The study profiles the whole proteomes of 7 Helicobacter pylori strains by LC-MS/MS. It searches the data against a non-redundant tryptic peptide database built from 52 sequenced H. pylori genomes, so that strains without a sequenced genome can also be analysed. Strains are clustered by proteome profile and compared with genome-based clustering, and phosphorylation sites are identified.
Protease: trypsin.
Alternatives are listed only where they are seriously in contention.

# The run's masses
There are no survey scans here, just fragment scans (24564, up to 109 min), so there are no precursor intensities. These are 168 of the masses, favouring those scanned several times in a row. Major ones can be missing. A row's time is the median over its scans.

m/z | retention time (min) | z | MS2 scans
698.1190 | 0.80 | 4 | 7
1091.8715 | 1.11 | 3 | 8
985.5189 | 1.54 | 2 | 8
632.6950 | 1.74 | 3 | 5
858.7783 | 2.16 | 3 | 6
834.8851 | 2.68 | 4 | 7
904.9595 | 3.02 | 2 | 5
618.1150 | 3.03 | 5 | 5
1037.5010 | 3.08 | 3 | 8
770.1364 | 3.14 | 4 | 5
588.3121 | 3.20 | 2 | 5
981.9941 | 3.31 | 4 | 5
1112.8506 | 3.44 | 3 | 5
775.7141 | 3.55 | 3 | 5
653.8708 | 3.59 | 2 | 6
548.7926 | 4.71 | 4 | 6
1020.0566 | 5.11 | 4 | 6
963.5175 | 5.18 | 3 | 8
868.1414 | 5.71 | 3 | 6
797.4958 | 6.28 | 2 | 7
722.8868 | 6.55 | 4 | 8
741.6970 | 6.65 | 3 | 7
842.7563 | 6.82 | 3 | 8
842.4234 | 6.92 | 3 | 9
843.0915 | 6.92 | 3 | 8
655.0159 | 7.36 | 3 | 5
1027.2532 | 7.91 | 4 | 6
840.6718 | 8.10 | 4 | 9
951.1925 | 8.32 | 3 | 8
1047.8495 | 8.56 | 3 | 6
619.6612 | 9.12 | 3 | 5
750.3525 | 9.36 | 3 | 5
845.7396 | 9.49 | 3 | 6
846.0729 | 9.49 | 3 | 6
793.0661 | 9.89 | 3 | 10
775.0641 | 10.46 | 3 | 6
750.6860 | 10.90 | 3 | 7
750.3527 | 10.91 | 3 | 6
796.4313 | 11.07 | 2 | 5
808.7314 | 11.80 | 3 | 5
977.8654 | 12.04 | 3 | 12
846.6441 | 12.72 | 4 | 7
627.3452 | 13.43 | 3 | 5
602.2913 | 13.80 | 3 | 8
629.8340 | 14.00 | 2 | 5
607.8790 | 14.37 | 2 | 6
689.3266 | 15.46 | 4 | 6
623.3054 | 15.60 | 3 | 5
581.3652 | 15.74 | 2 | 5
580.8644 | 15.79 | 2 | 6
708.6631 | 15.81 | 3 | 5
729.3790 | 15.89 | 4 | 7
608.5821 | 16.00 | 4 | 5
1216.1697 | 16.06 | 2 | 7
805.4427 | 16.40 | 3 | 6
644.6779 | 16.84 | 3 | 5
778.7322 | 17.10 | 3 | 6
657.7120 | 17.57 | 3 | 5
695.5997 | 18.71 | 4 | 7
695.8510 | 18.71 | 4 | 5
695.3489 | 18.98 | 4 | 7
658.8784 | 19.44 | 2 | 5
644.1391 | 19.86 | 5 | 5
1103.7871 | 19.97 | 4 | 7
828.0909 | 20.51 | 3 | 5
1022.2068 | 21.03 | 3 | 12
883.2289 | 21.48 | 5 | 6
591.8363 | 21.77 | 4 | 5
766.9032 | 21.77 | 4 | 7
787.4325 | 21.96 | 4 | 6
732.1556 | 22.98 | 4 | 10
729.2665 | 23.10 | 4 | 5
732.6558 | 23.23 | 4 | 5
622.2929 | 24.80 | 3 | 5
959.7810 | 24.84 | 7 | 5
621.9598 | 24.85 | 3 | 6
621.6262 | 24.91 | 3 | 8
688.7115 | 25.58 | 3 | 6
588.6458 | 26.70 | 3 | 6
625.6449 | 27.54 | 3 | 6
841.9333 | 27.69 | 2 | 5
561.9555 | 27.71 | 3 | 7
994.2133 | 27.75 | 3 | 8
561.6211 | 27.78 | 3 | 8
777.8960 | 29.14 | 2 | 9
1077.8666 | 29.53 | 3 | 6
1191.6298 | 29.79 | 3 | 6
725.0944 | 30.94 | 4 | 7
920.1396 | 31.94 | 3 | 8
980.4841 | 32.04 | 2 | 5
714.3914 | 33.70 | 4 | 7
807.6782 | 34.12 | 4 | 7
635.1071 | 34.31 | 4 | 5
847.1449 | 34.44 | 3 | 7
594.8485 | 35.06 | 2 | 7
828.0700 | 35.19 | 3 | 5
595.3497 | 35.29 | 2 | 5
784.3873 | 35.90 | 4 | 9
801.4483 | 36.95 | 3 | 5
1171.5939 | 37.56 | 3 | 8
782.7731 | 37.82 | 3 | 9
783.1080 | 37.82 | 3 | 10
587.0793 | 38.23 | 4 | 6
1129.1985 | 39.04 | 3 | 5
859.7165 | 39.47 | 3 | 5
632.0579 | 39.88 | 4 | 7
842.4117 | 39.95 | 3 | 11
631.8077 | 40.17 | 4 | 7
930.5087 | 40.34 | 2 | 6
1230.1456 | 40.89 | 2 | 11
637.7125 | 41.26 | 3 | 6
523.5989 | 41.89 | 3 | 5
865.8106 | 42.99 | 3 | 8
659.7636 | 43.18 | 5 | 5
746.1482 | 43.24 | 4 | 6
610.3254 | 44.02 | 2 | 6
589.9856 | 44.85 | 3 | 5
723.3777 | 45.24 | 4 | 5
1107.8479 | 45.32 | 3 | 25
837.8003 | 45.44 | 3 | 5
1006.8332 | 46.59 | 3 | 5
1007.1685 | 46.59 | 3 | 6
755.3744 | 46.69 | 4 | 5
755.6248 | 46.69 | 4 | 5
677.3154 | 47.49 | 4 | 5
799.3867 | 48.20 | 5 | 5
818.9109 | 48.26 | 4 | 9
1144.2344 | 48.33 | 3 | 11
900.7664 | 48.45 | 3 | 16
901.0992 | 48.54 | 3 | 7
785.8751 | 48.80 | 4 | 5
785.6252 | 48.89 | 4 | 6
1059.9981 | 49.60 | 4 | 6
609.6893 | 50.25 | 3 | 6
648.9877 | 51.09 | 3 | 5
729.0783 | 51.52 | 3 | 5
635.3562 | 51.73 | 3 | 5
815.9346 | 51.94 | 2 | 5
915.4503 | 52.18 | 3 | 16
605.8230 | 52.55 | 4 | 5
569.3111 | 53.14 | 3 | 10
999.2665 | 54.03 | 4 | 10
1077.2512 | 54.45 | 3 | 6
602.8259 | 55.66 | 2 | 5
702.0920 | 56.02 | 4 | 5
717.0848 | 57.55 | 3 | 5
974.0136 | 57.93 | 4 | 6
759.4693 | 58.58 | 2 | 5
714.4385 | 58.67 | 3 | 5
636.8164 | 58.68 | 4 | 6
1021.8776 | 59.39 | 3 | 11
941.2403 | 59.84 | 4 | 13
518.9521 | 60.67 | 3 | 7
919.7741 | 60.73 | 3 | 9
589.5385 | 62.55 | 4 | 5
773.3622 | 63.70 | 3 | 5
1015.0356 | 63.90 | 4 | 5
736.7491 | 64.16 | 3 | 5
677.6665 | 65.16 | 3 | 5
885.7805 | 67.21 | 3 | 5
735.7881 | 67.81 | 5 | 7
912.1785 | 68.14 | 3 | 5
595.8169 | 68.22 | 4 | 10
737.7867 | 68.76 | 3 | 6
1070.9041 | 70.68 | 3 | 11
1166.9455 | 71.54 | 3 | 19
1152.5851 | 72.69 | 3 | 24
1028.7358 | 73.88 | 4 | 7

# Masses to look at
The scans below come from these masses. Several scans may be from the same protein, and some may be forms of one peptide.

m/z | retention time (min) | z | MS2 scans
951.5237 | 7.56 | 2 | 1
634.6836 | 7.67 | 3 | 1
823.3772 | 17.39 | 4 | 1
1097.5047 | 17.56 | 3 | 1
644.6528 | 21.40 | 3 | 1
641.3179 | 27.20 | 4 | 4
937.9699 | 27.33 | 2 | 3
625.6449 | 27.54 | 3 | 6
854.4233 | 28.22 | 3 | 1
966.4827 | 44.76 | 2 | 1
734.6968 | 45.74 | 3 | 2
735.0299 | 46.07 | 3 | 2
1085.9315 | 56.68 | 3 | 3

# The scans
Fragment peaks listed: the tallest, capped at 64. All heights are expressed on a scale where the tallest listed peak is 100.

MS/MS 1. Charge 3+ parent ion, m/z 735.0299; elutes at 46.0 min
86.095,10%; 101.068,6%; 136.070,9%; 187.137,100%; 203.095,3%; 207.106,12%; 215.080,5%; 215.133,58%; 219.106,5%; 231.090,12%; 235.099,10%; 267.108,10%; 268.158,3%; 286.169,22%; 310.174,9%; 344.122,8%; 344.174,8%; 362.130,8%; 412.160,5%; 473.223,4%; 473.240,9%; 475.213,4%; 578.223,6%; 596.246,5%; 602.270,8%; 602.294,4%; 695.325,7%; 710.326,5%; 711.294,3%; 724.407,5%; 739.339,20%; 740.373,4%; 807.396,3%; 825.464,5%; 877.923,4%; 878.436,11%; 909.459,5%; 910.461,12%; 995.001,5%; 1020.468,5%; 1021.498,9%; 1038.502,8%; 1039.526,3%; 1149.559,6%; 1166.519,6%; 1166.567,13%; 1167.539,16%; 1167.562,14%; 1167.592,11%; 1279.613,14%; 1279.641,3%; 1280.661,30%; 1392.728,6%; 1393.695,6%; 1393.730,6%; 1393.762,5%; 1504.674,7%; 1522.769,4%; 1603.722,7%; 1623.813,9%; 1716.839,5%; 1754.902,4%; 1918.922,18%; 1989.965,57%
Putative IDs:
  TLAYMTEIIEQ(deam)GIHEYYK (60%)
  TLAYMTELIEQ(deam)GIHEYYK (30%)
  TLAYMTELIEQGIHEYYK isolated at M+1 (5%)
Peak labels for the leading candidate: [(86.10, "immonium L/I"), (310.17, "y(2)"), (473.24, "y(3)"), (602.29, "y(4)"), (739.34, "y(5)"), (877.92, "y(14)^2"), (909.46, "y(7)"), (1020.47, "y(8)-H2O"), (1038.50, "y(8)"), (1167.54, "y(9)"), (1393.70, "y(11)"), (1522.77, "y(12)"), (1623.81, "y(13)")]

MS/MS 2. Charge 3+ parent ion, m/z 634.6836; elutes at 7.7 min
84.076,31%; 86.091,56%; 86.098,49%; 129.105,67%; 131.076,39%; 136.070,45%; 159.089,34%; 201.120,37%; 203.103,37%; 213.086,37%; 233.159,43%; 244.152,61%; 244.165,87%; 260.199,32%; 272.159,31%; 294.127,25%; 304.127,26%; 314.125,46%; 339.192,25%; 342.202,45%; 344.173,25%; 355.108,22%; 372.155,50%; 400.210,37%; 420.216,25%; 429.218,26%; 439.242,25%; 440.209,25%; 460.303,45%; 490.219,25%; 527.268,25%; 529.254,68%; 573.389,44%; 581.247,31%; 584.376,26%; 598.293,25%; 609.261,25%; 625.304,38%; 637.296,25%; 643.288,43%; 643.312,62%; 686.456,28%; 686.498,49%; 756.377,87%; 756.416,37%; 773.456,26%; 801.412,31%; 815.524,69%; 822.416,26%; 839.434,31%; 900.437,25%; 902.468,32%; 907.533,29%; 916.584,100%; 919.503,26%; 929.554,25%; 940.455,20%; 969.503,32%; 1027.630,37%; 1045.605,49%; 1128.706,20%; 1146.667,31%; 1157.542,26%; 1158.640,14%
Putative IDs:
  (cam)-TLQENITETELLSLIK (70%)
  anything else (30%)
Peak labels: [(86.10, "immonium L/I"), (244.17, "a(2)"), (260.20, "y(2)"), (272.16, "b(2)"), (529.25, "b(4)"), (573.39, "y(5)"), (625.30, "b(5)-H2O"), (643.31, "b(5)"), (756.38, "b(6)"), (815.52, "y(7)"), (839.43, "b(7)-H2O"), (916.58, "y(8)"), (1045.61, "y(9)"), (1146.67, "y(10)")]

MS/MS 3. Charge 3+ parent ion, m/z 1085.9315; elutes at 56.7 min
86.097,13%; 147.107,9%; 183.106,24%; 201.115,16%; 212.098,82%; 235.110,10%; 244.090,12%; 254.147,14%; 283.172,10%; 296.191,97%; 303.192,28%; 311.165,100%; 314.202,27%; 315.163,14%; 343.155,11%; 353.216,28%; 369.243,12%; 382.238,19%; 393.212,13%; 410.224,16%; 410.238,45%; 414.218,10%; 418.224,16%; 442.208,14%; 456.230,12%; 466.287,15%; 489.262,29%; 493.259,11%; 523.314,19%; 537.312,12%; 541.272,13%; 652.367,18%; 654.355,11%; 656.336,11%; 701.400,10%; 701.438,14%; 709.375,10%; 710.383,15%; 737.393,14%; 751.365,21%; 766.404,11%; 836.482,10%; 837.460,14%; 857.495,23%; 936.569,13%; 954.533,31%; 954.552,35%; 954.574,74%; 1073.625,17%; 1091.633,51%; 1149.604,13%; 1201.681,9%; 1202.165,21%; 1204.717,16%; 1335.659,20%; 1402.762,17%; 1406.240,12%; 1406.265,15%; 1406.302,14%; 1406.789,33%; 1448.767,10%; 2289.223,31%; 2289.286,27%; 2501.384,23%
Putative IDs:
  VTIMPNVVIGEGVEIGENSLIHPGVVIADGVK (90%)
Peak labels: [(86.10, "immonium L/I"), (244.09, "internal GEG"), (254.15, "internal PGV"), (296.19, "b(3)-H2O"), (314.20, "b(3)"), (315.16, "internal NSL"), (343.16, "internal GEGV"), (353.22, "internal PGVV"), (369.24, "internal VVIG"), (410.24, "internal PNVV"), (418.22, "y(4)"), (442.21, "internal MPNV"), (489.26, "y(5)"), (537.31, "y(11)-H2O^2"), (656.34, "b(6)"), (701.40, "y(7)"), (737.39, "b(7)-H2O"), (836.48, "b(8)-H2O"), (837.46, "b(8)-NH3"), (857.50, "y(9)"), (936.57, "y(10)-H2O"), (954.55, "y(10)"), (1073.63, "y(11)-H2O"), (1091.63, "y(11)"), (1204.72, "y(12)"), (1406.27, "y(28)^2"), (2289.22, "y(23)"), (2501.38, "y(25)")]

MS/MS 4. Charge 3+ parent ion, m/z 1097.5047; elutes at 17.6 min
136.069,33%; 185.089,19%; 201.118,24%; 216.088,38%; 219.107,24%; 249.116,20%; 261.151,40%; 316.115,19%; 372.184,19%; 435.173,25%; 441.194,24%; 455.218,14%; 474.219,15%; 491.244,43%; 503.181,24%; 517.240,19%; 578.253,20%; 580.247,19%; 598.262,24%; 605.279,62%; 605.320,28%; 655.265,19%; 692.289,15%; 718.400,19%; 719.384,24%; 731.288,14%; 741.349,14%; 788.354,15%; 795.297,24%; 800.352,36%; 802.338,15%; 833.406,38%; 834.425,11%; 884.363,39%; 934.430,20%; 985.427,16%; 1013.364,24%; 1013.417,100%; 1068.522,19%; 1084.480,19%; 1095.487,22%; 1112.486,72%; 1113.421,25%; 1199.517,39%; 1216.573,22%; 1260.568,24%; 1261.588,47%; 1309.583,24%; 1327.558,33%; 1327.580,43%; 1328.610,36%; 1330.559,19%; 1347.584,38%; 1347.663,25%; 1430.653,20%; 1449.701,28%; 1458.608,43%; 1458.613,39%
Putative IDs:
  FAYSHYDEVSQMVIATTSYYTDINTENK (99%)
Peak labels: [(261.15, "y(2)"), (372.18, "y(3)-H2O"), (474.22, "y(4)-NH3"), (491.24, "y(4)"), (605.28, "y(5)"), (833.41, "y(7)"), (884.36, "b(7)"), (934.43, "y(8)"), (1013.42, "b(8)"), (1084.48, "a(9)"), (1112.49, "b(9)"), (1199.52, "b(10)"), (1260.57, "y(10)"), (1261.59, "y(22)^2"), (1327.56, "b(11)"), (1330.56, "y(11)-NH3"), (1347.58, "y(11)"), (1430.65, "y(12)-H2O"), (1458.61, "b(12)")]

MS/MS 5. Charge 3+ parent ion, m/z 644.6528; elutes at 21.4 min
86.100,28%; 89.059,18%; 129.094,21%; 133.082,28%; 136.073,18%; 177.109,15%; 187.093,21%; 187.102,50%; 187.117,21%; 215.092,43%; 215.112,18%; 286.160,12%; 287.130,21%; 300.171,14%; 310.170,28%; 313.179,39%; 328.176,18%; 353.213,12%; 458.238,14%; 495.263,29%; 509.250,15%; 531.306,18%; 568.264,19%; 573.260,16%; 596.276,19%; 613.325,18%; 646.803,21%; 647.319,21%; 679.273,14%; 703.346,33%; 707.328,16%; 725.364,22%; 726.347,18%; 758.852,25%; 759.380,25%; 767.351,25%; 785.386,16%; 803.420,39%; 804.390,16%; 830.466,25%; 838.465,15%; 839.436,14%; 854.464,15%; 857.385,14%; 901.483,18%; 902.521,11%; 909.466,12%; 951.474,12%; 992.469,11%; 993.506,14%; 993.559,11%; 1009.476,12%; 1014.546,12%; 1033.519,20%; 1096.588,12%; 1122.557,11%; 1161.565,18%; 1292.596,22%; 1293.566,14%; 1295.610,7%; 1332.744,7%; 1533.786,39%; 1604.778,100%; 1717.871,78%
Putative IDs:
  DVLAQLMEH(cam)LETGQYK (25%)
  DVLAQLME(cam)HLETGQYK (5%)
  anything else (70%)
Peak labels for the leading candidate: [(136.07, "immonium Y"), (495.26, "y(4)"), (646.80, "y(10)^2"), (703.35, "y(11)^2"), (707.33, "y(6)-H2O"), (758.85, "y(12)-NH3^2"), (1161.57, "y(9)"), (1292.60, "y(10)"), (1604.78, "y(13)"), (1717.87, "y(14)")]

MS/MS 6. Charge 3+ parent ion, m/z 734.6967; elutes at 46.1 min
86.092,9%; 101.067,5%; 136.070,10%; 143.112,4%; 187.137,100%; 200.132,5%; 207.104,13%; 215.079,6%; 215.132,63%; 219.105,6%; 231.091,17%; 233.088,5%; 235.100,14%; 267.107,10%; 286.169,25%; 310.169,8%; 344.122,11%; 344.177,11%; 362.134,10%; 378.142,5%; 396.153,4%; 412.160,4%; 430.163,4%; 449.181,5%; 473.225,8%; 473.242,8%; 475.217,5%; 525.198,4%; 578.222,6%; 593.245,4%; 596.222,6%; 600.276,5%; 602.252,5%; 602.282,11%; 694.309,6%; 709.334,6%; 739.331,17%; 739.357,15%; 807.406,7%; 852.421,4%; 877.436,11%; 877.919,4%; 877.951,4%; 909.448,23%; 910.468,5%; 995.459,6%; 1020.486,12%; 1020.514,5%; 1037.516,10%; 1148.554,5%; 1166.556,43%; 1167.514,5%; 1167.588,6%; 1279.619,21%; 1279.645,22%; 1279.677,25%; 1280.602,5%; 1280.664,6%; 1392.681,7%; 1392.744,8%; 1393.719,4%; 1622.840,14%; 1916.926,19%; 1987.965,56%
Putative IDs:
  TLAYMTELIEQGIHEYYK (50%)
  TLAYMTEIIEQGIHEYYK (50%)
Peak labels for the leading candidate: [(473.24, "y(3)"), (602.28, "y(4)"), (739.33, "y(5)"), (852.42, "y(6)"), (877.44, "y(14)^2"), (909.45, "y(7)"), (1020.49, "y(8)-NH3"), (1037.52, "y(8)"), (1148.55, "y(9)-H2O"), (1166.56, "y(9)"), (1279.62, "y(10)"), (1392.74, "y(11)"), (1622.84, "y(13)"), (1916.93, "y(15)"), (1987.97, "y(16)")]

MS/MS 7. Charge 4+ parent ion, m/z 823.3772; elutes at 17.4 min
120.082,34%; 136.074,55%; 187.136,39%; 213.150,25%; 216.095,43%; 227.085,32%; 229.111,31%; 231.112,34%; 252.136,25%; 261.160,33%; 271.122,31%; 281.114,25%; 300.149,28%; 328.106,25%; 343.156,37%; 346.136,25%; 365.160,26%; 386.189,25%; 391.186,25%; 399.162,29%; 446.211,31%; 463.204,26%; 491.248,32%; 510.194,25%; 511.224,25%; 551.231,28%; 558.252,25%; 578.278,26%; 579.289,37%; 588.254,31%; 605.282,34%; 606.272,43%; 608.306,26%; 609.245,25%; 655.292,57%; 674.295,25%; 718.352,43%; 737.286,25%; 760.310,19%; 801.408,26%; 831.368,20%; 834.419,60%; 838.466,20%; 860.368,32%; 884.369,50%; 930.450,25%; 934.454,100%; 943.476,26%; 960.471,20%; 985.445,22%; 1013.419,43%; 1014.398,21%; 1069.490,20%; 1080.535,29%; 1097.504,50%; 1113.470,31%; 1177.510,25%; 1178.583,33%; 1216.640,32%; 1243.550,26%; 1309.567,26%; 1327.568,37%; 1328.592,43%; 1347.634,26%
The same neutral mass as scan 4, in a different charge state and at about the same time. The peaks in common include scan 4's b(7), b(8), b(11), y(4) and y(5).
Putative IDs:
  FAYSHYDEVSQMVIATTSYYTDINTENK (90%)
Peak labels: [(120.08, "immonium F"), (136.07, "immonium Y"), (261.16, "y(2)"), (446.21, "internal VSQM"), (491.25, "y(4)"), (551.23, "internal YSHY"), (578.28, "a(5)"), (588.25, "b(5)-H2O"), (605.28, "y(5)"), (606.27, "b(5)"), (655.29, "b(11)-H2O^2"), (674.30, "y(11)^2"), (884.37, "b(7)"), (934.45, "y(8)"), (1013.42, "b(8)"), (1097.50, "y(9)"), (1243.55, "y(10)-NH3"), (1309.57, "b(11)-H2O"), (1327.57, "b(11)"), (1347.63, "y(11)")]

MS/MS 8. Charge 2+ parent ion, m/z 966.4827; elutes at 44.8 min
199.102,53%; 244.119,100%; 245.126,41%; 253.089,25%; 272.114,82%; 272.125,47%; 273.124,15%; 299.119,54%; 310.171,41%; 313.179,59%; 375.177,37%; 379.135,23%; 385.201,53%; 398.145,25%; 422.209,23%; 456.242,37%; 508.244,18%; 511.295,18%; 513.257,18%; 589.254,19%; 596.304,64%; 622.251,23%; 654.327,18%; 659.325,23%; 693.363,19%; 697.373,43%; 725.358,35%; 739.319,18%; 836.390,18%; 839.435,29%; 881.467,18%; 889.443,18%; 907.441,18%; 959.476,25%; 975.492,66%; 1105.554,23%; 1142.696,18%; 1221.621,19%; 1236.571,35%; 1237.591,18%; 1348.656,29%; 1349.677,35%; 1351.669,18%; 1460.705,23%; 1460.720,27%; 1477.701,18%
Putative IDs:
  (cam)-DVLAQLMEHLETGQYK (65%)
  D(cam)VLAQLMEHLETGQYK (10%)
  anything else (25%)
Peak labels for the leading candidate: [(272.13, "b(2)"), (310.17, "y(2)"), (385.20, "b(3)"), (456.24, "b(4)"), (596.30, "y(5)"), (725.36, "y(6)"), (975.49, "y(8)"), (1348.66, "y(11)"), (1477.70, "b(13)-NH3")]

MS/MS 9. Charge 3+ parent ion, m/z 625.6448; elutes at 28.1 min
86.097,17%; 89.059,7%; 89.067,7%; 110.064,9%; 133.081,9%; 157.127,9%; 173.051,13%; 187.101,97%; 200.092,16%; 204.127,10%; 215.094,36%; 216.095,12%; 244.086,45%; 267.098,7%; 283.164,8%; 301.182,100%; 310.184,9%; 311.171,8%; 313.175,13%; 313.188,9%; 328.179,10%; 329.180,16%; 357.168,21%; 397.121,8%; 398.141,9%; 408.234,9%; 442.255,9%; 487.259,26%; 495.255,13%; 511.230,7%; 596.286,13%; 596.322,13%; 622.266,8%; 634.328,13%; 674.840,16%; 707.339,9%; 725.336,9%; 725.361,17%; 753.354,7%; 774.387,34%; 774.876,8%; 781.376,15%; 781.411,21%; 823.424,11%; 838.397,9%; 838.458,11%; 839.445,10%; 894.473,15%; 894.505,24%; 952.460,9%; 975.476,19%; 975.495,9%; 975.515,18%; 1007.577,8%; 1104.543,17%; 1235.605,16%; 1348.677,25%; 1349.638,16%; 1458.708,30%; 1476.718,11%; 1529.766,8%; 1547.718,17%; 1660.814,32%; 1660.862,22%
Putative IDs:
  DVLAQLMEHLETGQYK (99%)
Peak labels: [(86.10, "immonium L/I"), (310.18, "y(2)"), (313.19, "internal LAQ"), (495.26, "y(4)"), (674.84, "y(11)^2"), (707.34, "y(6)-H2O"), (725.34, "y(6)"), (774.39, "y(13)^2"), (774.88, "b(14)-NH3^2"), (975.50, "y(8)"), (1104.54, "y(9)"), (1348.68, "y(11)"), (1458.71, "y(12)-H2O"), (1476.72, "y(12)"), (1529.77, "y(13)-H2O"), (1660.81, "y(14)")]

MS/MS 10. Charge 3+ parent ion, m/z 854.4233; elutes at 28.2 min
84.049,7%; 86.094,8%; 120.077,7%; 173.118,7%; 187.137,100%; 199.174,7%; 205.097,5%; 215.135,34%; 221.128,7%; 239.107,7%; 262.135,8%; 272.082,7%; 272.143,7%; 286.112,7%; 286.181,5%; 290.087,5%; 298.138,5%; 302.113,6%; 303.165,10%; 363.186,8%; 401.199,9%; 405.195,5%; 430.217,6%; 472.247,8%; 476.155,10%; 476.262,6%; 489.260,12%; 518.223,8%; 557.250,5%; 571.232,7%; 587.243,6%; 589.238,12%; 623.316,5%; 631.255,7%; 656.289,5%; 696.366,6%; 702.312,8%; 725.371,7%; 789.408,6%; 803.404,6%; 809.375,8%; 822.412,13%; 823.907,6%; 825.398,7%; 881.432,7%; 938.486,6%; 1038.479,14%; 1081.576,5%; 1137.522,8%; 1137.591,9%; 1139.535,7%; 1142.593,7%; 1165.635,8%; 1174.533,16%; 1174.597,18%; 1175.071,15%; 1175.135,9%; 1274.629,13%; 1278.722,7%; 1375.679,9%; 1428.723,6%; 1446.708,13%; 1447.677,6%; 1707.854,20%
Putative IDs:
  TLADSSDILNIATHVSETAMNLDK isolated at M+2 (55%)
  TLADSSDILN(deam)IATHVSETAMNLDK isolated at M+1 (5%)
  anything else (40%)
Peak labels for the leading candidate: [(86.09, "immonium L/I"), (215.14, "b(2)"), (262.14, "y(2)"), (286.18, "b(3)"), (401.20, "b(4)"), (472.25, "y(4)-NH3"), (489.26, "y(4)"), (557.25, "b(6)-H2O"), (822.41, "y(15)^2"), (1137.52, "y(21)^2")]

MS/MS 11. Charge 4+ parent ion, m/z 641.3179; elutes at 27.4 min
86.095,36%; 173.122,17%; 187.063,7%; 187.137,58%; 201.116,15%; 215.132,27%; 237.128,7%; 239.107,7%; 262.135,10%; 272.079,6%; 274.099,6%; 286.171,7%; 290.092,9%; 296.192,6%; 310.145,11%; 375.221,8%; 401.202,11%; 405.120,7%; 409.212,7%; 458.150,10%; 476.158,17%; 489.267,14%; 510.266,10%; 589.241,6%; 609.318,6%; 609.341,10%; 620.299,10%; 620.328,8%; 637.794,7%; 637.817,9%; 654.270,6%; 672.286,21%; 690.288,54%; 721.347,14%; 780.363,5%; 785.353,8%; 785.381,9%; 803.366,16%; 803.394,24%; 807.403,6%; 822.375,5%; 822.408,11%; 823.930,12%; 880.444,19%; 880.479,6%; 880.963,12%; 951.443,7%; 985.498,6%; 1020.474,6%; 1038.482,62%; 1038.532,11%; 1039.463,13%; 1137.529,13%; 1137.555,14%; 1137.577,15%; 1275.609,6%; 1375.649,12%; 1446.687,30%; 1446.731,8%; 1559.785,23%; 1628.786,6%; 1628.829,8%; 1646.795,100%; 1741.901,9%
Putative IDs:
  TLADSSDILNIATHVSETAMNLDK isolated at M+3 (80%)
  TLADSSDILN(deam)IATHVSETAMNLDK isolated at M+2 (10%)
Peak labels for the leading candidate: [(86.10, "immonium L/I"), (262.14, "y(2)"), (274.10, "internal ADS"), (286.17, "b(3)"), (375.22, "y(3)"), (401.20, "b(4)"), (405.12, "internal DSSD"), (489.27, "y(4)"), (620.30, "y(5)"), (672.29, "b(7)-H2O"), (690.29, "b(7)"), (785.38, "b(8)-H2O"), (803.37, "b(8)"), (822.41, "y(15)^2"), (1137.56, "y(21)^2")]

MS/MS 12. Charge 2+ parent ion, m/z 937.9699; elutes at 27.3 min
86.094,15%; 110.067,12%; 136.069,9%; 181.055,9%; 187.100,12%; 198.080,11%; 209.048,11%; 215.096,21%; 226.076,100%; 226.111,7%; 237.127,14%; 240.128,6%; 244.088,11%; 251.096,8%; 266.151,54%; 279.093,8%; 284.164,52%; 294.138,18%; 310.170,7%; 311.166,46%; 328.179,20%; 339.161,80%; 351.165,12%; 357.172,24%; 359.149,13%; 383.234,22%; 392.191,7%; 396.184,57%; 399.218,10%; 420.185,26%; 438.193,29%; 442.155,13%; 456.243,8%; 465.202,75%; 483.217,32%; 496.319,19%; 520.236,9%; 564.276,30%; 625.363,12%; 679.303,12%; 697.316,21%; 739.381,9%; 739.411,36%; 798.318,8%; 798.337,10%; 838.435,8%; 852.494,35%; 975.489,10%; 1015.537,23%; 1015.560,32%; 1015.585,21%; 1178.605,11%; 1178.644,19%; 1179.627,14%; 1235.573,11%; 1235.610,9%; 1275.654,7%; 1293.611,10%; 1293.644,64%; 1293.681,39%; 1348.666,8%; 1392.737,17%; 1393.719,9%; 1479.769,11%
Putative IDs:
  DVLAQLMEHLETGQYK (90%)
Peak labels: [(86.09, "immonium L/I"), (310.17, "y(2)"), (399.22, "b(4)"), (838.44, "y(7)"), (975.49, "y(8)"), (1235.57, "y(10)"), (1348.67, "y(11)")]

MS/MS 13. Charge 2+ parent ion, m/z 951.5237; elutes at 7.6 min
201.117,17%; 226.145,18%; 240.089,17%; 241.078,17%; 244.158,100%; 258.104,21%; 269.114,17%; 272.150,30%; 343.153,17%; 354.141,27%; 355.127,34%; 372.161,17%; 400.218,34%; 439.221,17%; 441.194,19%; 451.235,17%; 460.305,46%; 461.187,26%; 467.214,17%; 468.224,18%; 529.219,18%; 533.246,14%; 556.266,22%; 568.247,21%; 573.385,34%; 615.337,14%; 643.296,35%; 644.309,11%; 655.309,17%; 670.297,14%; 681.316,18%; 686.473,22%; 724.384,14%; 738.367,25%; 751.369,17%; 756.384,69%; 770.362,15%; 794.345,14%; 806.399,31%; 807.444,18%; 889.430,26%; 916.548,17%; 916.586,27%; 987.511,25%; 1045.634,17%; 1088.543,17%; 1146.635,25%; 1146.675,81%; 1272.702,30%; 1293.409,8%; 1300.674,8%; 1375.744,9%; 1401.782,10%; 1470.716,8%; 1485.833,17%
Putative IDs:
  (cam)-TLQENITETELLSLIK (40%)
  anything else (60%)
Peak labels: [(400.22, "b(3)"), (460.31, "y(4)"), (461.19, "internal TETE"), (643.30, "b(5)"), (686.47, "y(6)"), (738.37, "b(6)-H2O"), (756.38, "b(6)"), (807.44, "y(14)-NH3^2"), (916.59, "y(8)"), (1045.63, "y(9)"), (1146.68, "y(10)"), (1485.83, "y(13)-NH3")]

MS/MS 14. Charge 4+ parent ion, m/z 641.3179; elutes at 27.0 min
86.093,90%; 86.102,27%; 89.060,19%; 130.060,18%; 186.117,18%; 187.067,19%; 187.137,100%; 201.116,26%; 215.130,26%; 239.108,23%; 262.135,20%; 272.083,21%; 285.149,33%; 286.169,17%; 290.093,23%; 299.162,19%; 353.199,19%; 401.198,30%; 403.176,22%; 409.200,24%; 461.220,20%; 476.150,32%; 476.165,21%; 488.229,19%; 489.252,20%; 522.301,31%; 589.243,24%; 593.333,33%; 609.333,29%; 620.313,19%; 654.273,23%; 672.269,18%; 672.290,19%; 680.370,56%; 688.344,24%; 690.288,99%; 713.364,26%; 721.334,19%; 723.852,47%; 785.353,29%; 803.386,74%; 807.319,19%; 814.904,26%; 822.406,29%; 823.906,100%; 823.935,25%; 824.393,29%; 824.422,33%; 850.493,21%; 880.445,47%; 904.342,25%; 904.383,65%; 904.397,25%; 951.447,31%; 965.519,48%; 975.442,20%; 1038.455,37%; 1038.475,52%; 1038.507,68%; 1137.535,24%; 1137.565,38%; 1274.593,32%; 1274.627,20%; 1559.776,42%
Putative IDs:
  TLADSSDILNIATHVSETAMNLDK isolated at M+3 (60%)
  TLADSSDILNIATHVSETAMN(deam)LDK isolated at M+2 (5%)
  TLADSSDILN(deam)IATHVSETAMNLDK isolated at M+2 (5%)
  anything else (30%)
Peak labels for the leading candidate: [(262.14, "y(2)"), (286.17, "b(3)"), (401.20, "b(4)"), (461.22, "y(8)^2"), (488.23, "b(5)"), (620.31, "y(5)"), (672.29, "b(7)-H2O"), (690.29, "b(7)"), (785.35, "b(8)-H2O"), (803.39, "b(8)"), (822.41, "y(15)^2"), (904.40, "y(8)-NH3"), (1137.54, "y(21)^2")]

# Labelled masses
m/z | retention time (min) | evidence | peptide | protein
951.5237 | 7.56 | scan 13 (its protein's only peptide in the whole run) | (cam)-TLQENITETELLSLIK (only a guess) | a variant or close relative of folD, if the peptide is right (rests on one peptide)
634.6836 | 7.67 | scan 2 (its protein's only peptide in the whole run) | (cam)-TLQENITETELLSLIK (uncertain) | a variant or close relative of folD, if the peptide is right (rests on one peptide)
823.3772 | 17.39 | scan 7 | FAYSHYDEVSQMVIATTSYYTDINTENK | a variant or close relative of tlpB
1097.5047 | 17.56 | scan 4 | FAYSHYDEVSQMVIATTSYYTDINTENK | a variant or close relative of tlpB
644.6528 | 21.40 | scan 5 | DVLAQLMEH(cam)LETGQYK (only a guess) | a variant or close relative of tlpB, if the peptide is right
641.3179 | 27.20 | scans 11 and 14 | TLADSSDILNIATHVSETAMNLDK isolated at M+3 (uncertain) | tlpB
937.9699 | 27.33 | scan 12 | DVLAQLMEHLETGQYK | a variant or close relative of tlpB
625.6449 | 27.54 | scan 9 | DVLAQLMEHLETGQYK | a variant or close relative of tlpB
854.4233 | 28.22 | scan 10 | TLADSSDILNIATHVSETAMNLDK isolated at M+2 (uncertain) | tlpB, if the peptide is right
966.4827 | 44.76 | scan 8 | (cam)-DVLAQLMEHLETGQYK (uncertain) | a variant or close relative of tlpB, if the peptide is right
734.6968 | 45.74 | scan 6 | TLAYMTELIEQGIHEYYK (I or L uncertain) | tlpB
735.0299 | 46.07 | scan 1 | TLAYMTEIIEQ(deam)GIHEYYK (I or L uncertain) | tlpB
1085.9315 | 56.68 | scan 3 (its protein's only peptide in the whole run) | VTIMPNVVIGEGVEIGENSLIHPGVVIADGVK | a variant or close relative of lpxD (rests on one peptide)

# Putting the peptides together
- Scans 1, 4, 6, 7, 9, 11 and 12: 5 peptides of Methyl-accepting chemotaxis protein TlpB (tlpB, A0A7K1NYX8) or of its close relatives. Scans 5, 8, 10 and 14 may belong here too.